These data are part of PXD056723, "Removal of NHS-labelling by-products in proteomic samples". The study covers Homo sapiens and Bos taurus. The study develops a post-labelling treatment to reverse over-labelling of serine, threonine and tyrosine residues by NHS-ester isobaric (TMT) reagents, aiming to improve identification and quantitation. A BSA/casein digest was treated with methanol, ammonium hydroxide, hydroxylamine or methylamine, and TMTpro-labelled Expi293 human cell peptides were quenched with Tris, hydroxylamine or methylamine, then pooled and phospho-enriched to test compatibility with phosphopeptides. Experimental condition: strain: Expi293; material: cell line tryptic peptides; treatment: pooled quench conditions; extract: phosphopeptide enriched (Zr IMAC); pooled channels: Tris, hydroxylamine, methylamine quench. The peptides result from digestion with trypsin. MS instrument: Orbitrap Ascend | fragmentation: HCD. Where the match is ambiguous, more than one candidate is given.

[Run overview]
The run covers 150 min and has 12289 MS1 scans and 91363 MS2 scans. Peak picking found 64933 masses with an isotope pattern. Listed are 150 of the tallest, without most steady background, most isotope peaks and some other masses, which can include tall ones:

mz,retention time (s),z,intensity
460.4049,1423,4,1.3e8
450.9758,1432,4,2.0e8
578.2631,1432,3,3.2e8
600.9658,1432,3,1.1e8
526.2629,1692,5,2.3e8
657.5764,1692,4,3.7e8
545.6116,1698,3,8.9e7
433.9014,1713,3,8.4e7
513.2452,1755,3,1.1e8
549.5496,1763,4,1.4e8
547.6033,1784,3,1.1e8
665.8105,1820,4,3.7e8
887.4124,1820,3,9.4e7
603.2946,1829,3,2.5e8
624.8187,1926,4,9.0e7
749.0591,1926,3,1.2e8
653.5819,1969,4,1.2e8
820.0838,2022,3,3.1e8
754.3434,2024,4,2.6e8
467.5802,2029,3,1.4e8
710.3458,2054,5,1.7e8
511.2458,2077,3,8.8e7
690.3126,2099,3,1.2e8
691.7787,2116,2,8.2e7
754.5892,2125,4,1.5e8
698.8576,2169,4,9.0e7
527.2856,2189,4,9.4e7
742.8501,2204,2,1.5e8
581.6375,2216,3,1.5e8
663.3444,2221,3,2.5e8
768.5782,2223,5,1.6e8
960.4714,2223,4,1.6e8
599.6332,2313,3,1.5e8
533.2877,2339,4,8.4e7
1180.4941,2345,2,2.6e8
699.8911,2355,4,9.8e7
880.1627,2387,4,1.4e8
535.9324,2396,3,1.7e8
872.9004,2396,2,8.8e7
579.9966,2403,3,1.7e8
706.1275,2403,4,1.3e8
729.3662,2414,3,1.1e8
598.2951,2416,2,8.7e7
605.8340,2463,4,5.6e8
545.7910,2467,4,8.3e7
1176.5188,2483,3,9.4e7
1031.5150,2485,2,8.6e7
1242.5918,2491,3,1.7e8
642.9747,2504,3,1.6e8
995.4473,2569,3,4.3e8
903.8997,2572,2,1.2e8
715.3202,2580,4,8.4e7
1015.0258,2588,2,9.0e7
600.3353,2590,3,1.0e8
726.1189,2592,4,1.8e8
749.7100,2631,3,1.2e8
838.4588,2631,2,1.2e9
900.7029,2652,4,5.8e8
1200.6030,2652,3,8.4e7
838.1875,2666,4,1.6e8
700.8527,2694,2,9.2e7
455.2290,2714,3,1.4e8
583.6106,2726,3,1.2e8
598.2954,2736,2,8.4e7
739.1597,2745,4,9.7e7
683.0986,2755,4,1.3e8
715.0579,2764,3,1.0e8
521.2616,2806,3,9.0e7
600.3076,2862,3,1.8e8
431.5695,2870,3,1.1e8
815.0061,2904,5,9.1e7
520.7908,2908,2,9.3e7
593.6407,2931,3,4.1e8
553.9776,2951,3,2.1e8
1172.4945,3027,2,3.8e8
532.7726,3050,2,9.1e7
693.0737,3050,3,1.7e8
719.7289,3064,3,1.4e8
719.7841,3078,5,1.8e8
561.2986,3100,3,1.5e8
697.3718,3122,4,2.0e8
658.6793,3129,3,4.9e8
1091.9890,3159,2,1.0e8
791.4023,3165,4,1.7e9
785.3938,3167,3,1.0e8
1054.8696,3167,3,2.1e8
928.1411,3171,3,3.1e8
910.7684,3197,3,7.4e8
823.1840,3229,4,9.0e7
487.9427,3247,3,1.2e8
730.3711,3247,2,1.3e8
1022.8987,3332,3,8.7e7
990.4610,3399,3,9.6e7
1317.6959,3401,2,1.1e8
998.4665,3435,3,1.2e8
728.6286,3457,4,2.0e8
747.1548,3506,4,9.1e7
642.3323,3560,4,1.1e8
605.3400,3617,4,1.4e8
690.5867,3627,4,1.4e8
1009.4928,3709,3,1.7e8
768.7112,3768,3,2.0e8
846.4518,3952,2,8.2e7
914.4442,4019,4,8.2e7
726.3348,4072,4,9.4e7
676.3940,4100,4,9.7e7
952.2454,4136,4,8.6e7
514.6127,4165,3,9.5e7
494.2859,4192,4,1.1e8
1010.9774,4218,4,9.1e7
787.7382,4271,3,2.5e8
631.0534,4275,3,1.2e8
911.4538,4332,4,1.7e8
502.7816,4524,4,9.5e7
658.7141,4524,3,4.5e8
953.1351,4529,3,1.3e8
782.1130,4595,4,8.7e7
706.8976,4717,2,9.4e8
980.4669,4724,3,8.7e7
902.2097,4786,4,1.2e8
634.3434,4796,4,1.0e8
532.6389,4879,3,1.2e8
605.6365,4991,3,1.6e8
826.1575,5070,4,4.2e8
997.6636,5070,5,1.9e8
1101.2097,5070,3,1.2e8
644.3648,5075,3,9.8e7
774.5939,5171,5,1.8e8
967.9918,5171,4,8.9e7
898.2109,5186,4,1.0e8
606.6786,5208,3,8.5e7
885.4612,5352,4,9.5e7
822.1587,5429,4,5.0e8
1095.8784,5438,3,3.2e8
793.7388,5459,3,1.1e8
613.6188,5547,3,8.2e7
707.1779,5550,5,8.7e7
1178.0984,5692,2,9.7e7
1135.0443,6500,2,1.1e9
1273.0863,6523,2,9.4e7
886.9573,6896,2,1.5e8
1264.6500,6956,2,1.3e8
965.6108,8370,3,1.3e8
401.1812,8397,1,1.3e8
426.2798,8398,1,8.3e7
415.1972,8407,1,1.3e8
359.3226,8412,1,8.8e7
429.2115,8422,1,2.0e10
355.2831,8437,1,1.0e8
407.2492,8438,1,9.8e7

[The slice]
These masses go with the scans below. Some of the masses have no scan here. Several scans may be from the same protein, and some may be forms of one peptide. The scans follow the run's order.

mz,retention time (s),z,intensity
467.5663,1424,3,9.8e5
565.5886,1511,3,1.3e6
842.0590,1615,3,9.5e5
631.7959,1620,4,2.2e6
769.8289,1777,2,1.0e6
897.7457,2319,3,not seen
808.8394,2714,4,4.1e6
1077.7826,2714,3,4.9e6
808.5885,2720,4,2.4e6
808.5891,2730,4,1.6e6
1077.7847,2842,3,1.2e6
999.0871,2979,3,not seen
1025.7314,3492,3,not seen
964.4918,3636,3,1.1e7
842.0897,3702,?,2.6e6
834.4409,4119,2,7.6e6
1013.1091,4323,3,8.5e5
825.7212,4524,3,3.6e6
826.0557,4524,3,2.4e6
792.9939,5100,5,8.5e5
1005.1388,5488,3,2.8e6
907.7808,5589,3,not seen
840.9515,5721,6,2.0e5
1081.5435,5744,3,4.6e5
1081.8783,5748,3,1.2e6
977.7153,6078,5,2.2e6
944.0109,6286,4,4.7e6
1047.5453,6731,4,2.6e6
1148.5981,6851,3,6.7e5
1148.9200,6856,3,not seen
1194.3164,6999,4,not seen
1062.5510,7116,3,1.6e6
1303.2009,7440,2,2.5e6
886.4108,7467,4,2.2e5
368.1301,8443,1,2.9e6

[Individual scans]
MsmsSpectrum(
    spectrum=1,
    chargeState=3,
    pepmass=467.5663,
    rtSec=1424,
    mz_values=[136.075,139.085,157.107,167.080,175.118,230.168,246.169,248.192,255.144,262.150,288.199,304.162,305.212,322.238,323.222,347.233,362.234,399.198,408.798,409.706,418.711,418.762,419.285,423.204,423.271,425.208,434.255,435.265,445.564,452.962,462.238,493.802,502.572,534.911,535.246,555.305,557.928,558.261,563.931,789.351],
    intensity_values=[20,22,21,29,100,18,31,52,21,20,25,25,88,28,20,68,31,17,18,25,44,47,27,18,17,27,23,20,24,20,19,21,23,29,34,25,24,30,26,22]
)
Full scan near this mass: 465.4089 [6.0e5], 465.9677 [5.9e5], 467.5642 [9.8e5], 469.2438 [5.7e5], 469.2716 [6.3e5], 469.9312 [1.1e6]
Ions assigned: -
Proposed peptides: unidentified

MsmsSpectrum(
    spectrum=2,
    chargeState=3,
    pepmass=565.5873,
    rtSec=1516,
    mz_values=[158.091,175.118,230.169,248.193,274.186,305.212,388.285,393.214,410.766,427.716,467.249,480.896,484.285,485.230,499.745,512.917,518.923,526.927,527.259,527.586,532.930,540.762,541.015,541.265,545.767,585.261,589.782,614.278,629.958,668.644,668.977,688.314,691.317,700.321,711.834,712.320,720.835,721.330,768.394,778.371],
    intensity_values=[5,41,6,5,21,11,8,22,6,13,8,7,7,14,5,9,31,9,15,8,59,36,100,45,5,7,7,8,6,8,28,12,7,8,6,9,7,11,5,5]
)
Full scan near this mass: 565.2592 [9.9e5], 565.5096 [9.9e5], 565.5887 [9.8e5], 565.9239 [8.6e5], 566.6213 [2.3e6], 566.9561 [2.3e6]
Ions assigned:
y1: 175.118
b4 2+: 427.716
b5 2+: 485.230
y1-NH3: 158.091
b7-H3PO4 2+: 585.261
b9-H3PO4 2+: 711.834
precursor-H3PO4 3+: 532.930
tag ion: 305.212
Proposed peptides: {"[TMTpro]-RDYDDMS[Phospho]PRR": "probable, 90%"}
Protein: Heterogeneous nuclear ribonucleoprotein K (HNRNPK, P61978)

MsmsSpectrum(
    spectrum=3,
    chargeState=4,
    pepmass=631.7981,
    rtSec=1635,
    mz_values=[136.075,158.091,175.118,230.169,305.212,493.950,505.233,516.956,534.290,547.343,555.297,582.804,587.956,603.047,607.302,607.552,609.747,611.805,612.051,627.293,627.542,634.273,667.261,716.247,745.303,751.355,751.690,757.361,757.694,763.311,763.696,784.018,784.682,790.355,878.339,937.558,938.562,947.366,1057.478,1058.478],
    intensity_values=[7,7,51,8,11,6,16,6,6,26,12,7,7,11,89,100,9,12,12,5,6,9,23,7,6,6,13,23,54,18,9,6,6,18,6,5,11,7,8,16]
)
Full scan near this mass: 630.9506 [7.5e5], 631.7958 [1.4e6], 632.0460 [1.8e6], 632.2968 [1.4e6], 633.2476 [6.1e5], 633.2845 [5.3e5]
Ions assigned:
y1: 175.118
y5: 505.233
y6: 634.273
y7: 763.311
y8: 878.339
y12 2+: 716.247
b4 2+: 547.343
b7 3+: 493.950
b9 3+: 587.956
b15 3+: 784.018
y1-NH3: 158.091
y7-H2O: 745.303
y9-H3PO4: 947.366
y11-H3PO4 2+: 609.747
y12-H3PO4 2+: 667.261
precursor-H3PO4 4+: 607.302
precursor-H2O 4+: 627.293
precursor-NH3 4+: 627.542
tag ion: 305.212
precursor-H3PO4 4+ isotope: 607.552
Proposed peptides: {"[TMTpro]-QK[TMTpro]IDDRDS[Phospho]DEEGASDR": "confident, 99%"}
Protein: ATP-dependent RNA helicase DDX54 (DDX54, Q8TDD1)

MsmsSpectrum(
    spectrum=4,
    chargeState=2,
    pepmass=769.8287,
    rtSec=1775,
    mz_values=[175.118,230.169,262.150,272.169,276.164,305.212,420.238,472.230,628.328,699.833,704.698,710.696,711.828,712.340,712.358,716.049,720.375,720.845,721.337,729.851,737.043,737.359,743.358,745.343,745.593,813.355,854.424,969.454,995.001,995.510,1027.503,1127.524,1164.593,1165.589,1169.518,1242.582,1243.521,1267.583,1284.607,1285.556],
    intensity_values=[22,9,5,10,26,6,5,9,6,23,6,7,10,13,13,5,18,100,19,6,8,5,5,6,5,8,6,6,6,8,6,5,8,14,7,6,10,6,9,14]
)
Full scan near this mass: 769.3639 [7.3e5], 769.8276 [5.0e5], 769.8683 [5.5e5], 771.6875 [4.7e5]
Ions assigned:
y1: 175.118
b1: 420.238
b4: 813.355
y5-H3PO4: 628.328
y6-H3PO4: 743.358
precursor-H3PO4 2+: 720.845
tag ion: 305.212
Proposed peptides: {"[TMTpro]-DYDDMS[Phospho]PRR": "likely, 65%", "[TMTpro]-RDYDDMS[Phospho]PR": "unlikely, 35%"}
More than one peptide fits the precursor and some of the fragments.
Protein: Heterogeneous nuclear ribonucleoprotein K (HNRNPK, P61978), if the peptide is right

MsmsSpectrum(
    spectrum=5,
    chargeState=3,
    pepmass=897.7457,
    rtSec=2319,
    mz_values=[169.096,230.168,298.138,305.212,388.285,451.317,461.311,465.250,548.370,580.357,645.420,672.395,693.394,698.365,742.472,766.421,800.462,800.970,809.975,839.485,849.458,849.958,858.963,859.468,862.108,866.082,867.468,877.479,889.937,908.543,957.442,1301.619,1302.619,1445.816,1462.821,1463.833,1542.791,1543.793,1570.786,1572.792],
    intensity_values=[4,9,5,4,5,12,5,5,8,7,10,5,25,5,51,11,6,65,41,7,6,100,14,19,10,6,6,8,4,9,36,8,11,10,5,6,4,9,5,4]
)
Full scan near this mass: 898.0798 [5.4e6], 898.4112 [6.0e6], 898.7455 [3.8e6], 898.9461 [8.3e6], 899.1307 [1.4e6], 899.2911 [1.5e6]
Ions assigned: -
Proposed peptides: none found

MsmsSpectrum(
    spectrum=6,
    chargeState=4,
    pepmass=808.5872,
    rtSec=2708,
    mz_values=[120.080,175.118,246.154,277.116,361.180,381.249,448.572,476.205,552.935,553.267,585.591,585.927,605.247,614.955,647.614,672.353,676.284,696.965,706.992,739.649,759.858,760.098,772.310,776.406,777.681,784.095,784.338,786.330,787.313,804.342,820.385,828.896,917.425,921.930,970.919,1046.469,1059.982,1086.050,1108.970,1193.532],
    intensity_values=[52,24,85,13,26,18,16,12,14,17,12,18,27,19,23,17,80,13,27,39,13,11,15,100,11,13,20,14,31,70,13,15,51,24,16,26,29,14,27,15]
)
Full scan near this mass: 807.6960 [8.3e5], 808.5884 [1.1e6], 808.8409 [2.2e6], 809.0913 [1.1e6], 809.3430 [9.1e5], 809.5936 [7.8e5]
Ions assigned:
y1: 175.118
y2: 246.154
y3: 361.180
y4: 476.205
y5: 605.247
y6: 676.284
y7: 804.342
y8: 917.425
y9: 1046.469
y10: 1193.532
b18 3+: 772.310
y7-H2O: 786.330
y7-NH3: 787.313
b11-H3PO4 2+: 672.353
b16-H3PO4 2+: 970.919
b18-H3PO4 2+: 1108.970
precursor-H3PO4 4+: 784.095
internal EF: 277.116
imm(F): 120.080
Proposed peptides: {"[TMTpro]-RGAAS[Phospho]QARGSDS[Phospho]EDGEFEIQAEDDAR": "possible, 50%", "[TMTpro]-RGAASQARGS[Phospho]DS[Phospho]EDGEFEIQAEDDAR": "unlikely, 30%"}
Too few site-determining ions to place the modification firmly.
Protein: ATP-dependent RNA helicase DDX54 (DDX54, Q8TDD1)

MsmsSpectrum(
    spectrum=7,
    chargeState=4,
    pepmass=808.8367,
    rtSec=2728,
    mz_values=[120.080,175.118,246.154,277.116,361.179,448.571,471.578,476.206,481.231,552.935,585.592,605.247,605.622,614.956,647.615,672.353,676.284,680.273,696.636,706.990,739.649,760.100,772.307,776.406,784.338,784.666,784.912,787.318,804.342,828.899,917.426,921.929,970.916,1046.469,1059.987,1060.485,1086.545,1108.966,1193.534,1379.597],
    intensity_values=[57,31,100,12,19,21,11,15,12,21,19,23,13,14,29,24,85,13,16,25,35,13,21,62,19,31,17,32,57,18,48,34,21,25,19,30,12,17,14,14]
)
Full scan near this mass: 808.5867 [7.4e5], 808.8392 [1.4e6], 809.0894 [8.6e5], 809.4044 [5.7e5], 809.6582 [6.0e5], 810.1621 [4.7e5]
Ions assigned:
y1: 175.118
y2: 246.154
y3: 361.179
y4: 476.206
y5: 605.247
y6: 676.284
y7: 804.342
y8: 917.426
y9: 1046.469
y10: 1193.534
y12: 1379.597
b11 3+: 481.231
b16 3+: 680.273
b18 3+: 772.307
y7-NH3: 787.318
b11-H3PO4 2+: 672.353
b16-H3PO4 2+: 970.916
b18-H3PO4 2+: 1108.966
internal EF: 277.116
imm(F): 120.080
Proposed peptides: {"[TMTpro]-RGAAS[Phospho]QARGSDS[Phospho]EDGEFEIQAEDDAR as its M+1 isotope": "possible, 55%", "[TMTpro]-RGAASQARGS[Phospho]DS[Phospho]EDGEFEIQAEDDAR as its M+1 isotope": "unlikely, 30%"}
Too few site-determining ions to place the modification firmly.
Protein: ATP-dependent RNA helicase DDX54 (DDX54, Q8TDD1)

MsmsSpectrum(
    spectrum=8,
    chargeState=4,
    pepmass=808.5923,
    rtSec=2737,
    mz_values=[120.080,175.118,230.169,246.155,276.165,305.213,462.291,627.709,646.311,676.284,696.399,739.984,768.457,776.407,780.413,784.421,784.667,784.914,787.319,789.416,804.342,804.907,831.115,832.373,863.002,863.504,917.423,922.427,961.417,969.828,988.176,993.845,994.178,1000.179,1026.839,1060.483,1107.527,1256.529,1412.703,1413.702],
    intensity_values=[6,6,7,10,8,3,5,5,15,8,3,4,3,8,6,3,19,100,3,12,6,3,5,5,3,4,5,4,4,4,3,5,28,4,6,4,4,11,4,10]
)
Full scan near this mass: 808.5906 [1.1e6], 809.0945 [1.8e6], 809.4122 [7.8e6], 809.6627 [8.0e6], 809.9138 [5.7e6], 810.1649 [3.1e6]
Ions assigned:
y1: 175.118
y2: 246.155
y6: 676.284
y7: 804.342
y8: 917.423
y7-NH3: 787.319
imm(F): 120.080
tag ion: 305.213
Proposed peptides: {"[TMTpro]-RGAASQARGS[Phospho]DS[Phospho]EDGEFEIQAEDDAR": "unlikely, 20%", "[TMTpro]-RGAAS[Phospho]QARGS[Phospho]DSEDGEFEIQAEDDAR": "unlikely, 20%", "[TMTpro]-RGAAS[Phospho]QARGSDS[Phospho]EDGEFEIQAEDDAR": "unlikely, 20%"}
Too few site-determining ions to place the modification firmly.
Protein: ATP-dependent RNA helicase DDX54 (DDX54, Q8TDD1), if the peptide is right

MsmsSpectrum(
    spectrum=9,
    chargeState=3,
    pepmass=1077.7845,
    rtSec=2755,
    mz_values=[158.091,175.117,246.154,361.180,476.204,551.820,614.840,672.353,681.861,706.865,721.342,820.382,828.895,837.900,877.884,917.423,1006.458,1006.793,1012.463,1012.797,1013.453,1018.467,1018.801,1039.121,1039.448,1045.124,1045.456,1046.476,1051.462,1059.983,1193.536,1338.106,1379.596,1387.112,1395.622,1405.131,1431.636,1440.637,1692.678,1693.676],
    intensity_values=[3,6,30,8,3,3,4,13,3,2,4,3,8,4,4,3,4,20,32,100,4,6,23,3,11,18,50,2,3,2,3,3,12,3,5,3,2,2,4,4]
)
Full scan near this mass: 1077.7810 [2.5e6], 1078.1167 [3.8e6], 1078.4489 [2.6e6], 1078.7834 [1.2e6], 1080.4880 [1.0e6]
Ions assigned:
y1: 175.117
y2: 246.154
y3: 361.180
y4: 476.204
y8: 917.423
y9: 1046.476
y10: 1193.536
y12: 1379.596
b8 2+: 551.820
b11 2+: 721.342
y1-NH3: 158.091
y15-H3PO4: 1692.678
b10-H3PO4 2+: 614.840
b11-H3PO4 2+: 672.353
b14-H3PO4 2+: 877.884
precursor-H3PO4 3+: 1045.124
precursor-H3PO4 3+ isotope: 1045.456
y15-H3PO4 isotope: 1693.676
Proposed peptides: {"[TMTpro]-RGAASQARGS[Phospho]DS[Phospho]EDGEFEIQAEDDAR": "likely, 80%", "[TMTpro]-RGAAS[Phospho]QARGSDS[Phospho]EDGEFEIQAEDDAR": "unlikely, 10%"}
Too few site-determining ions to place the modification firmly.
Protein: ATP-dependent RNA helicase DDX54 (DDX54, Q8TDD1)

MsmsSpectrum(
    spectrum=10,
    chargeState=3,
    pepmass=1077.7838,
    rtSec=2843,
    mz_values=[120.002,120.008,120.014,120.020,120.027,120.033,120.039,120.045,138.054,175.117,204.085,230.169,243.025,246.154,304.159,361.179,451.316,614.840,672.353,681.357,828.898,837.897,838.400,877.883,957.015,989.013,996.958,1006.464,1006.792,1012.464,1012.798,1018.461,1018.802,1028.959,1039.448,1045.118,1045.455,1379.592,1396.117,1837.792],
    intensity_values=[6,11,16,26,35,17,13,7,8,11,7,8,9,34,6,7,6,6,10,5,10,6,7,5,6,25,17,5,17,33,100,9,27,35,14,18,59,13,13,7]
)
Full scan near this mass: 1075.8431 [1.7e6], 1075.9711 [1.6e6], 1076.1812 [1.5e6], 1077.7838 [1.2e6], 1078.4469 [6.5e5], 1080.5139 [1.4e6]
Ions assigned:
y1: 175.117
y2: 246.154
y3: 361.179
y12: 1379.592
b10-H3PO4 2+: 614.840
b11-H3PO4 2+: 672.353
b14-H3PO4 2+: 877.883
precursor-H3PO4 3+: 1045.118
precursor-H3PO4 3+ isotope: 1045.455
Proposed peptides: {"[TMTpro]-RGAASQARGS[Phospho]DS[Phospho]EDGEFEIQAEDDAR": "unlikely, 30%", "[TMTpro]-RGAAS[Phospho]QARGSDS[Phospho]EDGEFEIQAEDDAR": "unlikely, 30%"}
Too few site-determining ions to place the modification firmly.
Protein: ATP-dependent RNA helicase DDX54 (DDX54, Q8TDD1), if the peptide is right

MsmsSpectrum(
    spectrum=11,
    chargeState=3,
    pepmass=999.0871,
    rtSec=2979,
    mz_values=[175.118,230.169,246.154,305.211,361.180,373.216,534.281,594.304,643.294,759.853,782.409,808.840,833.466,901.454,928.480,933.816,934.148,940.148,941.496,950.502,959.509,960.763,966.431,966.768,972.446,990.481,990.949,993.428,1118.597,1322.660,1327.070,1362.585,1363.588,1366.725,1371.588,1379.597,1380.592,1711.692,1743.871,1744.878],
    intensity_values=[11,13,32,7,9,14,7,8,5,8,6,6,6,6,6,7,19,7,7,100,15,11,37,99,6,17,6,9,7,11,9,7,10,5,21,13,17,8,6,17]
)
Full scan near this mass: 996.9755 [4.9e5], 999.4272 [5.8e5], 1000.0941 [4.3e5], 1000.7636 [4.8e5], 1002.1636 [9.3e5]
Ions assigned:
y1: 175.118
y2: 246.154
y3: 361.180
y12: 1379.597
b10 2+: 643.294
b13 2+: 808.840
b10-H3PO4 2+: 594.304
b13-H3PO4 2+: 759.853
precursor-H3PO4 3+: 966.431
tag ion: 305.211
precursor-H3PO4 3+ isotope: 966.768
y12 isotope: 1380.592
Proposed peptides: {"[TMTpro]-GAAS[Phospho]QARGSDSEDGEFEIQAEDDAR": "possible, 50%", "[TMTpro]-GAASQARGS[Phospho]DSEDGEFEIQAEDDAR": "unlikely, 35%"}
Too few site-determining ions to place the modification firmly.
Protein: ATP-dependent RNA helicase DDX54 (DDX54, Q8TDD1)

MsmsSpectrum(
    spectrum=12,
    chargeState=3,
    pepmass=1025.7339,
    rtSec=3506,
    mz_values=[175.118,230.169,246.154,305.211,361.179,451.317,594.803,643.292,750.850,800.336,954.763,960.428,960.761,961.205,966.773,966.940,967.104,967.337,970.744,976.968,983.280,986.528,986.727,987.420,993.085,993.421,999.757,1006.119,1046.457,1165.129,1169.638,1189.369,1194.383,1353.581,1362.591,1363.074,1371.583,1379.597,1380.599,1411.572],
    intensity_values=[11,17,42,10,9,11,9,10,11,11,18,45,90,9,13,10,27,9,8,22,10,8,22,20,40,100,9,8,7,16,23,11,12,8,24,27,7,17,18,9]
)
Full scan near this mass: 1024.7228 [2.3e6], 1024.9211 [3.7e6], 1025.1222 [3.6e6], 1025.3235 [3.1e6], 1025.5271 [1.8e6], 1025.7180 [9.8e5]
Ions assigned:
y1: 175.118
y2: 246.154
y3: 361.179
y9: 1046.457
y12: 1379.597
b10 2+: 643.292
precursor-H3PO4 3+: 993.085
tag ion: 305.211
precursor-H3PO4 3+ isotope: 993.421
y12 isotope: 1380.599
Proposed peptides: {"[TMTpro]-GAAS[Phospho]QARGSDS[Phospho]EDGEFEIQAEDDAR": "possible, 40%", "[TMTpro]-GAASQARGS[Phospho]DS[Phospho]EDGEFEIQAEDDAR": "possible, 40%", "[TMTpro]-GAAS[Phospho]QARGS[Phospho]DSEDGEFEIQAEDDAR": "unlikely, 5%"}
Too few site-determining ions to place the modification firmly.
Protein: ATP-dependent RNA helicase DDX54 (DDX54, Q8TDD1)

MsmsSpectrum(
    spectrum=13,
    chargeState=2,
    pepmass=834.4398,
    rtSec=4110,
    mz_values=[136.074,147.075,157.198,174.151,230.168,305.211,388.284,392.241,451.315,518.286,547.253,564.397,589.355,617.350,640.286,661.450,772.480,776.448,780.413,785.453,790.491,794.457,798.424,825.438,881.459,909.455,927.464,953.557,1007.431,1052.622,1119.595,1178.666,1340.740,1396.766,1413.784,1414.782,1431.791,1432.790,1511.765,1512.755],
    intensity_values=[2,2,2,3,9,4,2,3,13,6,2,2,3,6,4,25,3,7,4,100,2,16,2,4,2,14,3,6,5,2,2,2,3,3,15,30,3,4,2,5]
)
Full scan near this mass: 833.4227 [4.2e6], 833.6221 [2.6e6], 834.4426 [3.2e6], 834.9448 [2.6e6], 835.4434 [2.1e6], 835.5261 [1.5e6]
Ions assigned:
y1: 451.315
y2: 564.397
y3: 661.450
y4: 790.491
y5: 953.557
y6: 1052.622
b1: 392.241
b6: 1007.431
y4-H2O: 772.480
y8-H3PO4: 1178.666
b3-H3PO4: 518.286
b4-H3PO4: 617.350
b5-H3PO4: 780.413
b6-H3PO4: 909.455
b8-H3PO4: 1119.595
precursor-H3PO4 2+: 785.453
precursor-H2O 2+: 825.438
imm(Y): 136.074
tag ion: 305.211
Proposed peptides: {"[TMTpro]-SGS[Phospho]VYEPLK[TMTpro]": "confident, 98%"}
Protein: Phosphorylase b kinase regulatory subunit beta (PHKB, Q93100)

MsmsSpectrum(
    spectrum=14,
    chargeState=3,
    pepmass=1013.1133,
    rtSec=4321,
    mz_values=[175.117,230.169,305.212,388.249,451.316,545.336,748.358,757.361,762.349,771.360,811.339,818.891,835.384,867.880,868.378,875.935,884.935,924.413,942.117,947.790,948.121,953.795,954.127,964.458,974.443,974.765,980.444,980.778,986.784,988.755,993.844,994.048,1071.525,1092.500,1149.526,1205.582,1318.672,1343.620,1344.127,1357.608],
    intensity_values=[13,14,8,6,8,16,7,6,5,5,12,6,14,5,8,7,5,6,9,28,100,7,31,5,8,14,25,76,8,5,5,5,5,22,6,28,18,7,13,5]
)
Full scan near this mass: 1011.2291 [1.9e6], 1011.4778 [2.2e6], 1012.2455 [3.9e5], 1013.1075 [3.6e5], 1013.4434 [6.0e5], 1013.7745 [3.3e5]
Ions assigned:
y1: 175.117
y5: 545.336
y10: 1092.500
y11: 1205.582
y12: 1318.672
y14-NH3 2+: 748.358
b11-H3PO4 2+: 811.339
b12-H3PO4 2+: 867.880
b13-H3PO4 2+: 924.413
precursor-H3PO4 3+: 980.444
tag ion: 305.212
b12-H3PO4 2+ isotope: 868.378
precursor-H3PO4 3+ isotope: 980.778
Proposed peptides: {"[TMTpro]-T[Phospho]RS[Phospho]VEDDEEGHLIC[Carbamidomethyl]QSGDVLSAR": "probable, 90%"}
Protein: Dual specificity protein kinase CLK1 (CLK1, P49759)

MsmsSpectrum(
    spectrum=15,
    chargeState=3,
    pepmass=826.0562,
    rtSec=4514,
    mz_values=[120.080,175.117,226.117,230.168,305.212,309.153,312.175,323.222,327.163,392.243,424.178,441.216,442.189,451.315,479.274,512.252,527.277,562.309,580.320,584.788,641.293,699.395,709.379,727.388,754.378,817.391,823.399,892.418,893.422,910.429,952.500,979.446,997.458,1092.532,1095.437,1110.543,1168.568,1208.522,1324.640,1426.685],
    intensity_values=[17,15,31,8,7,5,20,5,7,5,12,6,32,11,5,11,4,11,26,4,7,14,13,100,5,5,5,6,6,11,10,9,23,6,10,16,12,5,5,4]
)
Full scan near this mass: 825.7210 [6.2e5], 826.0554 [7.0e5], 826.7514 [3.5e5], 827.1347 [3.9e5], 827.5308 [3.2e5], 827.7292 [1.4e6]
Ions assigned:
y1: 175.117
y2: 312.175
y3: 441.216
y4: 512.252
y5: 641.293
y6: 754.378
y9: 1095.437
y10: 1208.522
b1: 392.243
b2: 479.274
b3: 580.320
b4: 727.388
b6: 952.500
b8: 1168.568
y7-H3PO4: 823.399
y8-H3PO4: 910.429
y9-H3PO4: 997.458
y10-H3PO4: 1110.543
y12-H3PO4: 1324.640
b3-H2O: 562.309
b4-H2O: 709.379
a4: 699.395
internal PQ: 226.117
internal PQT-H2O: 309.153
internal PQT: 327.163
internal PQTD: 442.189
imm(F): 120.080
tag ion: 305.212
Proposed peptides: {"[TMTpro]-SSTFPQTDVLSSS[Phospho]LEAEHR as its M+1 isotope": "probable, 90%", "[TMTpro]-SSTFPQTDVLSS[Phospho]SLEAEHR as its M+1 isotope": "unlikely, 5%"}
Too few site-determining ions to place the modification firmly.
Protein: Vasculin (GPBP1, Q86WP2)

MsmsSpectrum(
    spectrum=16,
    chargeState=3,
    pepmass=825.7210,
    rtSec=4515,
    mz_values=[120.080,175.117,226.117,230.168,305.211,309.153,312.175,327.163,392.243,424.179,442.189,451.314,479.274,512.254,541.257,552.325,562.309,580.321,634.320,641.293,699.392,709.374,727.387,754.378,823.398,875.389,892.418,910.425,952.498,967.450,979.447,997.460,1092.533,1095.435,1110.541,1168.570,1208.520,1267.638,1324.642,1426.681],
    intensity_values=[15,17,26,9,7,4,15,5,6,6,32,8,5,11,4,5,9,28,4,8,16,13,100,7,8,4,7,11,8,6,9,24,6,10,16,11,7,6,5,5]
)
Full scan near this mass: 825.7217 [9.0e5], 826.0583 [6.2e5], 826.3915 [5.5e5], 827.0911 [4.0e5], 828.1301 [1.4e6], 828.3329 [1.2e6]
Ions assigned:
y1: 175.117
y2: 312.175
y4: 512.254
y5: 641.293
y6: 754.378
y9: 1095.435
y10: 1208.520
b1: 392.243
b2: 479.274
b3: 580.321
b4: 727.387
b6: 952.498
b8: 1168.570
b9: 1267.638
y7-H3PO4: 823.398
y8-H3PO4: 910.425
y9-H3PO4: 997.460
y10-H3PO4: 1110.541
y12-H3PO4: 1324.642
b3-H2O: 562.309
b4-H2O: 709.374
a3: 552.325
a4: 699.392
internal PQ: 226.117
internal PQT-H2O: 309.153
internal PQT: 327.163
internal PQTD: 442.189
internal PQTDV: 541.257
imm(F): 120.080
tag ion: 305.211
Proposed peptides: {"[TMTpro]-SSTFPQTDVLSSS[Phospho]LEAEHR": "probable, 90%", "[TMTpro]-SSTFPQTDVLSS[Phospho]SLEAEHR": "unlikely, 5%"}
Too few site-determining ions to place the modification firmly.
Protein: Vasculin (GPBP1, Q86WP2)

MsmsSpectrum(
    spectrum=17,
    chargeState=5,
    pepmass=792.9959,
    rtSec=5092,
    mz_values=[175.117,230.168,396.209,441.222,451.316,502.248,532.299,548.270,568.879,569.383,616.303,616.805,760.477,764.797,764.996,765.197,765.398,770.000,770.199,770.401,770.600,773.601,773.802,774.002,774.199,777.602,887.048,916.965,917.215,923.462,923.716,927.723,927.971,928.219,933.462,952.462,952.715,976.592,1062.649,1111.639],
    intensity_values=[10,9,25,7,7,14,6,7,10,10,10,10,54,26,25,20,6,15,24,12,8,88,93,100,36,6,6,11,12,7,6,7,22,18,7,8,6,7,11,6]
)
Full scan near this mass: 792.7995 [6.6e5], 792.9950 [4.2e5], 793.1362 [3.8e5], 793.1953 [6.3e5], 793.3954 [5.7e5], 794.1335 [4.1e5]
Ions assigned:
y1: 175.117
y6 2+: 396.209
y8 2+: 502.248
y10 2+: 616.303
b11 2+: 887.048
y10 2+ isotope: 616.805
Proposed peptides: {"[TMTpro]-K[TMTpro]LGPGRPLPTFPTS[Phospho]EC[Carbamidomethyl]TSDVEPDTREMVR": "unlikely, 20%", "[TMTpro]-K[TMTpro]LGPGRPLPTFPTSEC[Carbamidomethyl]TS[Phospho]DVEPDTREMVR": "unlikely, 20%", "[TMTpro]-K[TMTpro]LGPGRPLPTFPTSEC[Carbamidomethyl]T[Phospho]SDVEPDTREMVR": "unlikely, 10%", "[TMTpro]-K[TMTpro]LGPGRPLPTFPT[Phospho]SEC[Carbamidomethyl]TSDVEPDTREMVR": "unlikely, 5%"}
Too few site-determining ions to place the modification firmly.
Protein: ATP-dependent RNA helicase DDX54 (DDX54, Q8TDD1), if the peptide is right

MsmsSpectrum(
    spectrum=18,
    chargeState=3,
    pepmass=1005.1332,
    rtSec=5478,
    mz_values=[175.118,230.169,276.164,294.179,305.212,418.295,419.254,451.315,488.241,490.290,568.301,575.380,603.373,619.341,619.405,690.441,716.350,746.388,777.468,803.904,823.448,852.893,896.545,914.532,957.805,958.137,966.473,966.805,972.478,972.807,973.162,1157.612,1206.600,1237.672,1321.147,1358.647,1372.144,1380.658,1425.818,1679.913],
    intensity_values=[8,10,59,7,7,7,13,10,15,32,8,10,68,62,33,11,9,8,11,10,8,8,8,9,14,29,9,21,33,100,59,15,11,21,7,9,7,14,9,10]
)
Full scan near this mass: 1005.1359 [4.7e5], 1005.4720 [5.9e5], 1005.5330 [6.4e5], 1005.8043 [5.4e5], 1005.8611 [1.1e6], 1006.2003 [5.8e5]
Ions assigned:
y1: 175.118
y2: 276.164
y4: 488.241
y6: 716.350
b1: 418.295
precursor-H3PO4 3+: 972.478
tag ion: 305.212
precursor-H3PO4 3+ isotope: 972.807
Proposed peptides: {"[TMTpro]-LGPGRPLPTFPTSEC[Carbamidomethyl]TS[Phospho]DVEPDTR": "unlikely, 25%", "[TMTpro]-LGPGRPLPTFPTS[Phospho]EC[Carbamidomethyl]TSDVEPDTR": "unlikely, 15%", "[TMTpro]-LGPGRPLPTFPTSEC[Carbamidomethyl]T[Phospho]SDVEPDTR": "unlikely, 10%", "[TMTpro]-LGPGRPLPT[Phospho]FPTSEC[Carbamidomethyl]TSDVEPDTR": "unlikely, 5%"}
Too few site-determining ions to place the modification firmly.
Protein: ATP-dependent RNA helicase DDX54 (DDX54, Q8TDD1), if the peptide is right

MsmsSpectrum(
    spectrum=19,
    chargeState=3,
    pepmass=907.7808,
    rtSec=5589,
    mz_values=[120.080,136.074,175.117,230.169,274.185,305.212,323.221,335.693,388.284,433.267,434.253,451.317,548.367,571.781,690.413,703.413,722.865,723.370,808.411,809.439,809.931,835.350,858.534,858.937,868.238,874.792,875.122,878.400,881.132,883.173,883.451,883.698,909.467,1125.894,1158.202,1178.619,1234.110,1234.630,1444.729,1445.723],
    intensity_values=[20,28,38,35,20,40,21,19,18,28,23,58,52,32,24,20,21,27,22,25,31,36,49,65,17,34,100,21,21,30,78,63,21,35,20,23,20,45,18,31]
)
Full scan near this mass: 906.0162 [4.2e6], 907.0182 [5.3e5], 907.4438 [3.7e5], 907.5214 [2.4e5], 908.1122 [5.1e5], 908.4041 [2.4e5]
Ions assigned:
y1: 451.317
y2: 548.367
y5: 909.467
y10: 1444.729
y10 2+: 722.865
b1: 433.267
b8-H3PO4: 1178.619
precursor-H3PO4 3+: 874.792
imm(Y): 136.074
tag ion: 305.212
y10 2+ isotope: 723.370
precursor-H3PO4 3+ isotope: 875.122
y10 isotope: 1445.723
Proposed peptides: {"[TMTpro]-QAS[Phospho]TVEYLPGMLHSNC[Carbamidomethyl]PK[TMTpro] as its M+1 isotope": "possible, 40%", "[TMTpro]-QAST[Phospho]VEYLPGMLHSNC[Carbamidomethyl]PK[TMTpro] as its M+1 isotope": "unlikely, 15%", "[TMTpro]-QASTVEY[Phospho]LPGMLHSNC[Carbamidomethyl]PK[TMTpro] as its M+1 isotope": "unlikely, 5%"}
Too few site-determining ions to place the modification firmly.
Protein: Nonsense-mediated mRNA decay factor SMG8 (SMG8, Q8ND04), if the peptide is right

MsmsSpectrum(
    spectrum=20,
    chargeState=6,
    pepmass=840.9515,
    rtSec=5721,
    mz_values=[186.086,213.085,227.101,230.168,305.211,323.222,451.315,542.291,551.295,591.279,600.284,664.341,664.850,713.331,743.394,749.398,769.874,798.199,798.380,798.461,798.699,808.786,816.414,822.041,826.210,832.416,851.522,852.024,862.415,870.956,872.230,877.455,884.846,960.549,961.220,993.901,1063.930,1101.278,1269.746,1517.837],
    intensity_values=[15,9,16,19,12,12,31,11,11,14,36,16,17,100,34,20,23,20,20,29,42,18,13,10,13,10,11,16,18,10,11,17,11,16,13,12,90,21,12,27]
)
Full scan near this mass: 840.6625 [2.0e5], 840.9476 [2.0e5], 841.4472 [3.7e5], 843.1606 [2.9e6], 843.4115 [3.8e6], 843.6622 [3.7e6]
Ions assigned:
y1: 451.315
y8: 1269.746
y9 2+: 851.522
y19 3+: 1063.930
b8 2+: 600.284
b10 2+: 713.331
b11 2+: 769.874
b12 2+: 798.380
b13 2+: 862.415
b8-H3PO4 2+: 551.295
b8-H2O 2+: 591.279
b10-H3PO4 2+: 664.341
b12-H3PO4 2+: 749.398
b14-H3PO4 2+: 877.455
internal GQ: 186.086
internal PD: 213.085
internal PE: 227.101
tag ion: 305.211
y9 2+ isotope: 852.024
Proposed peptides: {"[TMTpro]-RQSST[Phospho]PSAPELGQQPDVNISEWK[TMTpro]DK[TMTpro]PTHEILQK[TMTpro]": "possible, 40%", "[TMTpro]-RQSS[Phospho]TPSAPELGQQPDVNISEWK[TMTpro]DK[TMTpro]PTHEILQK[TMTpro]": "unlikely, 20%", "[TMTpro]-RQSSTPS[Phospho]APELGQQPDVNISEWK[TMTpro]DK[TMTpro]PTHEILQK[TMTpro]": "unlikely, 15%", "[TMTpro]-RQS[Phospho]STPSAPELGQQPDVNISEWK[TMTpro]DK[TMTpro]PTHEILQK[TMTpro]": "unlikely, 10%"}
Too few site-determining ions to place the modification firmly.
Protein: Phosphorylase b kinase regulatory subunit beta (PHKB, Q93100)

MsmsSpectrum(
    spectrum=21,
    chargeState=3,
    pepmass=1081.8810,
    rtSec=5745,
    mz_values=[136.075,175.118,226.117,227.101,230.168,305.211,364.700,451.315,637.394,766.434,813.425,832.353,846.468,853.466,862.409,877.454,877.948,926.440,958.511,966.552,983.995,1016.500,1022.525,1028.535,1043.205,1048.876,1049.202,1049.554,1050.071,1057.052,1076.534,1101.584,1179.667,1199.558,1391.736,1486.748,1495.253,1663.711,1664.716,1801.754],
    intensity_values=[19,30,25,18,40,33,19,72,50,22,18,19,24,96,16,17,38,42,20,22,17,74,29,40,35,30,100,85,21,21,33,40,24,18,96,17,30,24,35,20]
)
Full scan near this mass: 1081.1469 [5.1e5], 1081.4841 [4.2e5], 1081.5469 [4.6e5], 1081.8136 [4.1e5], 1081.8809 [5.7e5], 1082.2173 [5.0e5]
Ions assigned:
y1: 451.315
y2: 637.394
y3: 766.434
y4: 853.466
y5: 966.552
y7: 1179.667
y9: 1391.736
y15 2+: 1022.525
b8: 1199.558
b13 2+: 862.409
b14 2+: 926.440
b5-H3PO4: 846.468
b8-H3PO4: 1101.584
b13-H3PO4 2+: 813.425
b14-H3PO4 2+: 877.454
precursor-H3PO4 3+: 1048.876
internal QP: 226.117
internal PE: 227.101
tag ion: 305.211
b14-H3PO4 2+ isotope: 877.948
precursor-H3PO4 3+ isotope: 1049.202
Proposed peptides: {"[TMTpro]-RQSST[Phospho]PSAPELGQQPDVNISEWK[TMTpro] as its M+1 isotope": "possible, 55%", "[TMTpro]-RQSS[Phospho]TPSAPELGQQPDVNISEWK[TMTpro] as its M+1 isotope": "unlikely, 20%", "[TMTpro]-RQSSTPS[Phospho]APELGQQPDVNISEWK[TMTpro] as its M+1 isotope": "unlikely, 10%", "[TMTpro]-RQS[Phospho]STPSAPELGQQPDVNISEWK[TMTpro] as its M+1 isotope": "unlikely, 10%"}
Too few site-determining ions to place the modification firmly.
Protein: Phosphorylase b kinase regulatory subunit beta (PHKB, Q93100)

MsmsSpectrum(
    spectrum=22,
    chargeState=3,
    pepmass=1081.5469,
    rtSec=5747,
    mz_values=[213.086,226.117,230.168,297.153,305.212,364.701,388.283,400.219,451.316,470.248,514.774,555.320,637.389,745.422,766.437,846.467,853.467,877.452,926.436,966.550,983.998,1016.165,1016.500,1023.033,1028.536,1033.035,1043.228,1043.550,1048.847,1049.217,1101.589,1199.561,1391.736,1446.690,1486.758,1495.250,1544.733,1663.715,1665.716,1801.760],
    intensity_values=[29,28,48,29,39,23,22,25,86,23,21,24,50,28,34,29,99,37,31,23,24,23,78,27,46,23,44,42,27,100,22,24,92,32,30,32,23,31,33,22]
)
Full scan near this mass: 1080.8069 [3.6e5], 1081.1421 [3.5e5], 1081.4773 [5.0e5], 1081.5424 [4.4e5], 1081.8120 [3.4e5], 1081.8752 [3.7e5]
Ions assigned:
y1: 451.316
y2: 637.389
y3: 766.437
y4: 853.467
y5: 966.550
y9: 1391.736
b8: 1199.561
b14 2+: 926.436
b4-H2O: 745.422
b5-H3PO4: 846.467
b8-H3PO4: 1101.589
b14-H3PO4 2+: 877.452
b17-H3PO4 2+: 1033.035
tag ion: 305.212
Proposed peptides: {"[TMTpro]-RQSST[Phospho]PSAPELGQQPDVNISEWK[TMTpro]": "possible, 40%", "[TMTpro]-RQSS[Phospho]TPSAPELGQQPDVNISEWK[TMTpro]": "unlikely, 25%", "[TMTpro]-RQSSTPS[Phospho]APELGQQPDVNISEWK[TMTpro]": "unlikely, 15%", "[TMTpro]-RQS[Phospho]STPSAPELGQQPDVNISEWK[TMTpro]": "unlikely, 15%"}
Too few site-determining ions to place the modification firmly.
Protein: Phosphorylase b kinase regulatory subunit beta (PHKB, Q93100)

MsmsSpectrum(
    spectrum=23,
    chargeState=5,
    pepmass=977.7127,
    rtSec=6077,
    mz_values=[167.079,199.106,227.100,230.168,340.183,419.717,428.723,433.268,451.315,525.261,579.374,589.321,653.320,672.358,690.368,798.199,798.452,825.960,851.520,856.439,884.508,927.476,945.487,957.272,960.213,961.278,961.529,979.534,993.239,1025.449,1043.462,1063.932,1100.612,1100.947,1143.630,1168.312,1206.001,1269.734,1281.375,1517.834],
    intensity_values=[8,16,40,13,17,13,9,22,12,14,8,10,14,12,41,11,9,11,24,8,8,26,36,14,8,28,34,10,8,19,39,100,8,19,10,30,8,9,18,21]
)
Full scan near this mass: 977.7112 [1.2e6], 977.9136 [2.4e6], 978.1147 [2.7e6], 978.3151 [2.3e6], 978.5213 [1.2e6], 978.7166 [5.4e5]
Ions assigned:
y1: 451.315
y2: 579.374
y8: 1269.734
y9 2+: 851.520
y14 3+: 884.508
y16 3+: 960.213
y17 3+: 993.239
y19 3+: 1063.932
y22 3+: 1168.312
y23 3+: 1206.001
y25 3+: 1281.375
b1: 433.268
b7: 1043.462
b3-H3PO4: 589.321
b4-H3PO4: 690.368
b7-H3PO4: 945.487
b7-H2O: 1025.449
internal TP: 199.106
internal PE: 227.100
internal PEL: 340.183
internal PELGQ: 525.261
internal PELGQQ: 653.320
Proposed peptides: {"[TMTpro]-QSS[Phospho]TPSAPELGQQPDVNISEWK[TMTpro]DK[TMTpro]PTHEILQK[TMTpro]": "possible, 40%", "[TMTpro]-QS[Phospho]STPSAPELGQQPDVNISEWK[TMTpro]DK[TMTpro]PTHEILQK[TMTpro]": "unlikely, 30%", "[TMTpro]-QSST[Phospho]PSAPELGQQPDVNISEWK[TMTpro]DK[TMTpro]PTHEILQK[TMTpro]": "unlikely, 20%"}
Too few site-determining ions to place the modification firmly.
Protein: Phosphorylase b kinase regulatory subunit beta (PHKB, Q93100)

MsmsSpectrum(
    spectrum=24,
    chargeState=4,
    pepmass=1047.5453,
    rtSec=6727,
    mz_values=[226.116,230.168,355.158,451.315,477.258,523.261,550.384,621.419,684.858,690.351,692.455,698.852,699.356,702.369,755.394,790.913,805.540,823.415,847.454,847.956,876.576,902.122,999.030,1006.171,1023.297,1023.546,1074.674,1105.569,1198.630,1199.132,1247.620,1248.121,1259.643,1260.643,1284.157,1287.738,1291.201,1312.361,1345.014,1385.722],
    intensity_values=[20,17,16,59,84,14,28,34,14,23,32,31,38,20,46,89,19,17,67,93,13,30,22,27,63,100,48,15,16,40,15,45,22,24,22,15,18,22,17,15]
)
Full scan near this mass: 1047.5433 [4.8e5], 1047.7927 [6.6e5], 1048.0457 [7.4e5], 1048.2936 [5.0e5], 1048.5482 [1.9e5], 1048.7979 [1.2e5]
Ions assigned:
y1: 451.315
y2: 550.384
y3: 621.419
y4: 692.455
y5: 805.540
y6: 876.576
y8: 1074.674
y11: 1385.722
y17 3+: 690.351
y21 2+: 1247.620
b2: 477.258
b4: 702.369
b9: 1259.643
b10 2+: 698.852
b11 2+: 755.394
b12 2+: 790.913
b13 2+: 847.454
y11-H3PO4: 1287.738
y11-NH3 2+: 684.858
y21-H3PO4 2+: 1198.630
internal PQ: 226.116
internal PQE: 355.158
b10 2+ isotope: 699.356
b13 2+ isotope: 847.956
y21-H3PO4 2+ isotope: 1199.132
b9 isotope: 1260.643
Proposed peptides: {"[TMTpro]-GDPQQQSITHIAIPQEAYNAVHVSGS[Phospho]PTALAAVK[TMTpro]": "probable, 85%", "[TMTpro]-GDPQQQSITHIAIPQEAYNAVHVS[Phospho]GSPTALAAVK[TMTpro]": "unlikely, 10%"}
Too few site-determining ions to place the modification firmly.
Protein: Transcriptional regulator QRICH1 (QRICH1, Q2TAL8)

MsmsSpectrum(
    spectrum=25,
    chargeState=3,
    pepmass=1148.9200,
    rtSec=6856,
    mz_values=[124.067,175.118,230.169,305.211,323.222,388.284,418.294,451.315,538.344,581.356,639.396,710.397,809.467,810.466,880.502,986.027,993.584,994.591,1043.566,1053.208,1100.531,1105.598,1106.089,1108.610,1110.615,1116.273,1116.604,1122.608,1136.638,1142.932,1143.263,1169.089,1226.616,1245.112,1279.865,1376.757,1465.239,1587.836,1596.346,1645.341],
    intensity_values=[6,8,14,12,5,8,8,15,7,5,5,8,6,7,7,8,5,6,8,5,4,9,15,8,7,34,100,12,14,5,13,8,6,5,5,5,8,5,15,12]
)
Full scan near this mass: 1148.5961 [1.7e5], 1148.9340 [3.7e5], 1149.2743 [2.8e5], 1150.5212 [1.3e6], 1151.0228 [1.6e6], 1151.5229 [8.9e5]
Ions assigned:
y1: 451.315
y2: 538.344
y3: 639.396
y8: 1136.638
b1: 418.294
b2: 581.356
b3: 710.397
b4: 809.467
b5: 880.502
b6: 993.584
b7: 1108.610
b12 2+: 986.027
b17-NH3 2+: 1245.112
tag ion: 305.211
b4 isotope: 810.466
b6 isotope: 994.591
Proposed peptides: {"[TMTpro]-LYEVAIDGK[TMTpro]EEDLGS[Phospho]PTGELTSK[TMTpro] as its M+1 isotope": "confident, 99%"}
Protein: Nonsense-mediated mRNA decay factor SMG8 (SMG8, Q8ND04)

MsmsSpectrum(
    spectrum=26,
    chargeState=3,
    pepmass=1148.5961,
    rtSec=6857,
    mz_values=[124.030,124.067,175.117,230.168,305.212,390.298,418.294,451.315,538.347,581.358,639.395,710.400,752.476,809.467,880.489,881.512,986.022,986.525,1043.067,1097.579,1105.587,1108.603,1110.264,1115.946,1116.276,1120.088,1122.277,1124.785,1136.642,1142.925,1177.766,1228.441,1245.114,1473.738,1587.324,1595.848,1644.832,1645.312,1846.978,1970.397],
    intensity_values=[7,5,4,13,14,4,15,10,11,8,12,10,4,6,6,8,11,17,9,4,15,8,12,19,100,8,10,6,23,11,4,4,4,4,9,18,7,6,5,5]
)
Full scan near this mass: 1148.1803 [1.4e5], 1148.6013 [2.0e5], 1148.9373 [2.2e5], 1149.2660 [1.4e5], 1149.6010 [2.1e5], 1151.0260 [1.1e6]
Ions assigned:
y1: 451.315
y2: 538.347
y3: 639.395
y4: 752.476
y5: 881.512
y8: 1136.642
y11: 1473.738
b1: 418.294
b2: 581.358
b3: 710.400
b4: 809.467
b7: 1108.603
b12 2+: 986.022
b15-H3PO4 2+: 1105.587
b17-NH3 2+: 1245.114
a1: 390.298
precursor-H3PO4 3+: 1115.946
precursor-NH3 3+: 1142.925
tag ion: 305.212
b12 2+ isotope: 986.525
Proposed peptides: {"[TMTpro]-LYEVAIDGK[TMTpro]EEDLGS[Phospho]PTGELTSK[TMTpro]": "confident, 99%"}
Protein: Nonsense-mediated mRNA decay factor SMG8 (SMG8, Q8ND04)

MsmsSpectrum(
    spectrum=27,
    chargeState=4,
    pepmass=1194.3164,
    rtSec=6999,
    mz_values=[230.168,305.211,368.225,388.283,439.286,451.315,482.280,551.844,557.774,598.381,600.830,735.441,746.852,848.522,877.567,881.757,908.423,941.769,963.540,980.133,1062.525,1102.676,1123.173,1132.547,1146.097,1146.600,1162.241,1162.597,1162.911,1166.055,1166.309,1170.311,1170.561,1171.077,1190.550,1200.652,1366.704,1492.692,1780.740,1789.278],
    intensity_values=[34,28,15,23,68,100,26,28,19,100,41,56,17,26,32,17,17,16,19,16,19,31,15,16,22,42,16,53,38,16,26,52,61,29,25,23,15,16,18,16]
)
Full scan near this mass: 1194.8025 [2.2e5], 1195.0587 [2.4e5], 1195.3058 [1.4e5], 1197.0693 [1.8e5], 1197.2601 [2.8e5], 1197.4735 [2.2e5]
Ions assigned:
y1: 451.315
y2: 598.381
y20 3+: 980.133
b10: 1492.692
Proposed peptides: {"[TMTpro]-ETEQPEETFPNTETN[Deamidated]GEFGK[TMTpro]RPAEDM[Oxidation]EEEQAFK[TMTpro]": "unlikely, 30%", "[TMTpro]-ETEQPEETFPNTETNGEFGK[TMTpro]RPAEDM[Oxidation]EEEQAFK[TMTpro] as its M+1 isotope": "unlikely, 20%", "[TMTpro]-ETEQPEETFPN[Deamidated]TETNGEFGK[TMTpro]RPAEDM[Oxidation]EEEQAFK[TMTpro]": "unlikely, 5%"}
Deamidation and a 13C precursor both add about 1 Da.
Protein: Heterogeneous nuclear ribonucleoprotein K (HNRNPK, P61978), if the peptide is right

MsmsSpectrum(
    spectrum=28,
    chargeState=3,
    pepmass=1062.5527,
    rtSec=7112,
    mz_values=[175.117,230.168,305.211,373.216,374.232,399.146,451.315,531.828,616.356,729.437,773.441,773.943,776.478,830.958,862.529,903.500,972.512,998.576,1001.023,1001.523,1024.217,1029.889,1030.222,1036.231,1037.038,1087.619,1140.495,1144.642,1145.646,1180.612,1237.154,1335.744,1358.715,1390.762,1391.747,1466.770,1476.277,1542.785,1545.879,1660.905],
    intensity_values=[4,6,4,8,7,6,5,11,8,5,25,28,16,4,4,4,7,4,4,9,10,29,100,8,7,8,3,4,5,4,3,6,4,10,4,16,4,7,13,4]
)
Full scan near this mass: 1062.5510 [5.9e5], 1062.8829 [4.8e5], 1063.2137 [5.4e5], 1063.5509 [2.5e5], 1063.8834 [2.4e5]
Ions assigned:
y1: 175.117
y3: 373.216
y5: 862.529
y7 2+: 531.828
y10: 1335.744
y12: 1545.879
y12 2+: 773.441
y13: 1660.905
y13 2+: 830.958
y16 2+: 972.512
y17 2+: 1001.023
b3-H3PO4: 616.356
b4-H3PO4: 729.437
b6-H3PO4: 903.500
b8-H3PO4: 1087.619
b9-H3PO4: 1144.642
b13-H3PO4: 1542.785
precursor-H3PO4 3+: 1029.889
internal PGED: 399.146
tag ion: 305.211
y12 2+ isotope: 773.943
y17 2+ isotope: 1001.523
precursor-H3PO4 3+ isotope: 1030.222
b9-H3PO4 isotope: 1145.646
Proposed peptides: {"[TMTpro]-S[Phospho]LELSSLAGPGEDPLSADSLGK[TMTpro]PTR": "confident, 99%"}
Protein: Phosphatidylinositol-3,5-bisphosphate 3-phosphatase MTMR3 (MTMR3, Q13615)

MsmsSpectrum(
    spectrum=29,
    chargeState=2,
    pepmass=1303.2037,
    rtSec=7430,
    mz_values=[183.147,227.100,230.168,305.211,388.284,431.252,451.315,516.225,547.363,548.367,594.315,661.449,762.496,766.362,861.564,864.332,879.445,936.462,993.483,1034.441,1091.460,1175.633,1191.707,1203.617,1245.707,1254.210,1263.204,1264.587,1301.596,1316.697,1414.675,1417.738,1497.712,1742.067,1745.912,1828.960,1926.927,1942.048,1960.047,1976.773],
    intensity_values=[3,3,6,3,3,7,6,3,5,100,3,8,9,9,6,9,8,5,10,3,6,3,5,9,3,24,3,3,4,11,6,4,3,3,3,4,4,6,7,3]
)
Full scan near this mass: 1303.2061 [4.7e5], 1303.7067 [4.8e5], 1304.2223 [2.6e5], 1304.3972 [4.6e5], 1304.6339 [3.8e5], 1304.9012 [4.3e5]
Ions assigned:
y1: 451.315
y2: 548.367
y3: 661.449
y4: 762.496
y5: 861.564
y8: 1191.707
y14: 1742.067
b5: 864.332
b7: 1034.441
b8: 1091.460
b10: 1301.596
b11: 1414.675
b2-H3PO4: 431.252
b3-H3PO4: 594.315
b5-H3PO4: 766.362
b6-H3PO4: 879.445
b7-H3PO4: 936.462
b8-H3PO4: 993.483
b10-H3PO4: 1203.617
b11-H3PO4: 1316.697
b12-H3PO4: 1417.738
b12-H2O: 1497.712
b15-H3PO4: 1745.912
b16-H2O: 1926.927
b17-H3PO4: 1960.047
precursor-H3PO4 2+: 1254.210
tag ion: 305.211
Proposed peptides: {"[TMTpro]-GS[Phospho]YGDLGGPIITTQVTIPK[TMTpro]": "confident, 99%"}
Protein: Heterogeneous nuclear ribonucleoprotein K (HNRNPK, P61978)

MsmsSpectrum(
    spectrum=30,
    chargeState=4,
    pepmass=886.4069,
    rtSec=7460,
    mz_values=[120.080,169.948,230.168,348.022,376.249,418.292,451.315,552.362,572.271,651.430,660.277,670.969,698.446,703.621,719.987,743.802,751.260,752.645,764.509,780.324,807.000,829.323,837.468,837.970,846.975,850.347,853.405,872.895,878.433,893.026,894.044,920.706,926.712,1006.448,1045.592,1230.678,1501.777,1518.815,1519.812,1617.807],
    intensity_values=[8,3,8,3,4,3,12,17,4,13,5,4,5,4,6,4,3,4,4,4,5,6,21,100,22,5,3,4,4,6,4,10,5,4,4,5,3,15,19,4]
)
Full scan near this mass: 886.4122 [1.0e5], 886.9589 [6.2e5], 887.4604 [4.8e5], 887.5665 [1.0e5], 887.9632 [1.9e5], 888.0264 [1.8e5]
Ions assigned: -
Proposed peptides: none found

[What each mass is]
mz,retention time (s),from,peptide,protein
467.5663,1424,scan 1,unassigned,-
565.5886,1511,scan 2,[TMTpro]-RDYDDMS[Phospho]PRR,HNRNPK
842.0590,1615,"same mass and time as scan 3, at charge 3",[TMTpro]-QK[TMTpro]IDDRDS[Phospho]DEEGASDR,DDX54
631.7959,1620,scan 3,[TMTpro]-QK[TMTpro]IDDRDS[Phospho]DEEGASDR,DDX54
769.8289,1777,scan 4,[TMTpro]-DYDDMS[Phospho]PRR (uncertain),"HNRNPK, if the peptide is right"
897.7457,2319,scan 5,unassigned,-
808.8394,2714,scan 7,[TMTpro]-RGAAS[Phospho]QARGSDS[Phospho]EDGEFEIQAEDDAR as its M+1 isotope (site uncertain),DDX54
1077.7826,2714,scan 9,[TMTpro]-RGAASQARGS[Phospho]DS[Phospho]EDGEFEIQAEDDAR (site uncertain),DDX54
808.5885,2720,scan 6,[TMTpro]-RGAAS[Phospho]QARGSDS[Phospho]EDGEFEIQAEDDAR (site uncertain),DDX54
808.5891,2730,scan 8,[TMTpro]-RGAASQARGS[Phospho]DS[Phospho]EDGEFEIQAEDDAR (only a guess),"DDX54, if the peptide is right"
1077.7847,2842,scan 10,[TMTpro]-RGAASQARGS[Phospho]DS[Phospho]EDGEFEIQAEDDAR (only a guess),"DDX54, if the peptide is right"
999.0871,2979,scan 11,[TMTpro]-GAAS[Phospho]QARGSDSEDGEFEIQAEDDAR (site uncertain),DDX54
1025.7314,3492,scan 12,[TMTpro]-GAAS[Phospho]QARGSDS[Phospho]EDGEFEIQAEDDAR (site uncertain),DDX54
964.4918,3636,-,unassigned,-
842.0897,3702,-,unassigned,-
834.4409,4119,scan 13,[TMTpro]-SGS[Phospho]VYEPLK[TMTpro],PHKB
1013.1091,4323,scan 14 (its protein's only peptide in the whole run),[TMTpro]-T[Phospho]RS[Phospho]VEDDEEGHLIC[Carbamidomethyl]QSGDVLSAR,CLK1 (rests on one peptide)
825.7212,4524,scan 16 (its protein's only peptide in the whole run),[TMTpro]-SSTFPQTDVLSSS[Phospho]LEAEHR (site uncertain),GPBP1 (rests on one peptide)
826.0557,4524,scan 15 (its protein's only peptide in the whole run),[TMTpro]-SSTFPQTDVLSSS[Phospho]LEAEHR as its M+1 isotope (site uncertain),GPBP1 (rests on one peptide)
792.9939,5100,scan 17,[TMTpro]-K[TMTpro]LGPGRPLPTFPTS[Phospho]EC[Carbamidomethyl]TSDVEPDTREMVR (only a guess),"DDX54, if the peptide is right"
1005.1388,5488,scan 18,[TMTpro]-LGPGRPLPTFPTSEC[Carbamidomethyl]TS[Phospho]DVEPDTR (only a guess),"DDX54, if the peptide is right"
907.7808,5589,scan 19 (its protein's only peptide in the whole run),[TMTpro]-QAS[Phospho]TVEYLPGMLHSNC[Carbamidomethyl]PK[TMTpro] as its M+1 isotope (only a guess),"SMG8, if the peptide is right (rests on one peptide)"
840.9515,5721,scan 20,[TMTpro]-RQSST[Phospho]PSAPELGQQPDVNISEWK[TMTpro]DK[TMTpro]PTHEILQK[TMTpro] (site uncertain),PHKB
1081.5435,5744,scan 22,[TMTpro]-RQSST[Phospho]PSAPELGQQPDVNISEWK[TMTpro] (site uncertain),PHKB
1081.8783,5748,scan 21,[TMTpro]-RQSST[Phospho]PSAPELGQQPDVNISEWK[TMTpro] as its M+1 isotope (site uncertain),PHKB
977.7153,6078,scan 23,[TMTpro]-QSS[Phospho]TPSAPELGQQPDVNISEWK[TMTpro]DK[TMTpro]PTHEILQK[TMTpro] (site uncertain),PHKB
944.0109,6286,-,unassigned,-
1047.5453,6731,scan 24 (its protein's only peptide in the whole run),[TMTpro]-GDPQQQSITHIAIPQEAYNAVHVSGS[Phospho]PTALAAVK[TMTpro] (site uncertain),QRICH1 (rests on one peptide)
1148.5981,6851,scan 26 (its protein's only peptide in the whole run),[TMTpro]-LYEVAIDGK[TMTpro]EEDLGS[Phospho]PTGELTSK[TMTpro],SMG8 (rests on one peptide)
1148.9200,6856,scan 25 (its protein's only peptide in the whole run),[TMTpro]-LYEVAIDGK[TMTpro]EEDLGS[Phospho]PTGELTSK[TMTpro] as its M+1 isotope,SMG8 (rests on one peptide)
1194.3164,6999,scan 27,[TMTpro]-ETEQPEETFPNTETN[Deamidated]GEFGK[TMTpro]RPAEDM[Oxidation]EEEQAFK[TMTpro] (only a guess),"HNRNPK, if the peptide is right"
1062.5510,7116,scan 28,[TMTpro]-S[Phospho]LELSSLAGPGEDPLSADSLGK[TMTpro]PTR,MTMR3
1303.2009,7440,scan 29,[TMTpro]-GS[Phospho]YGDLGGPIITTQVTIPK[TMTpro],HNRNPK
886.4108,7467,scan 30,unassigned,-
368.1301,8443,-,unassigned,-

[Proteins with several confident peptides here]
- Scans 2 and 29: 2 peptides of Heterogeneous nuclear ribonucleoprotein K (HNRNPK, P61978). These scans cover residues 278-287 and 378-396 of its 463 residues. Scans 4 and 27 may belong here too.
- Scans 3, 6, 7, 9, 11 and 12: 3 peptides of ATP-dependent RNA helicase DDX54 (DDX54, Q8TDD1). These scans cover residues 30-55 and 775-790 of its 881 residues. Scans 8, 10, 17 and 18 may belong here too.
- Scans 13, 20, 21, 22 and 23: 4 peptides of Phosphorylase b kinase regulatory subunit beta (PHKB, Q93100). These scans cover residues 25-33 and 698-730 of its 1093 residues.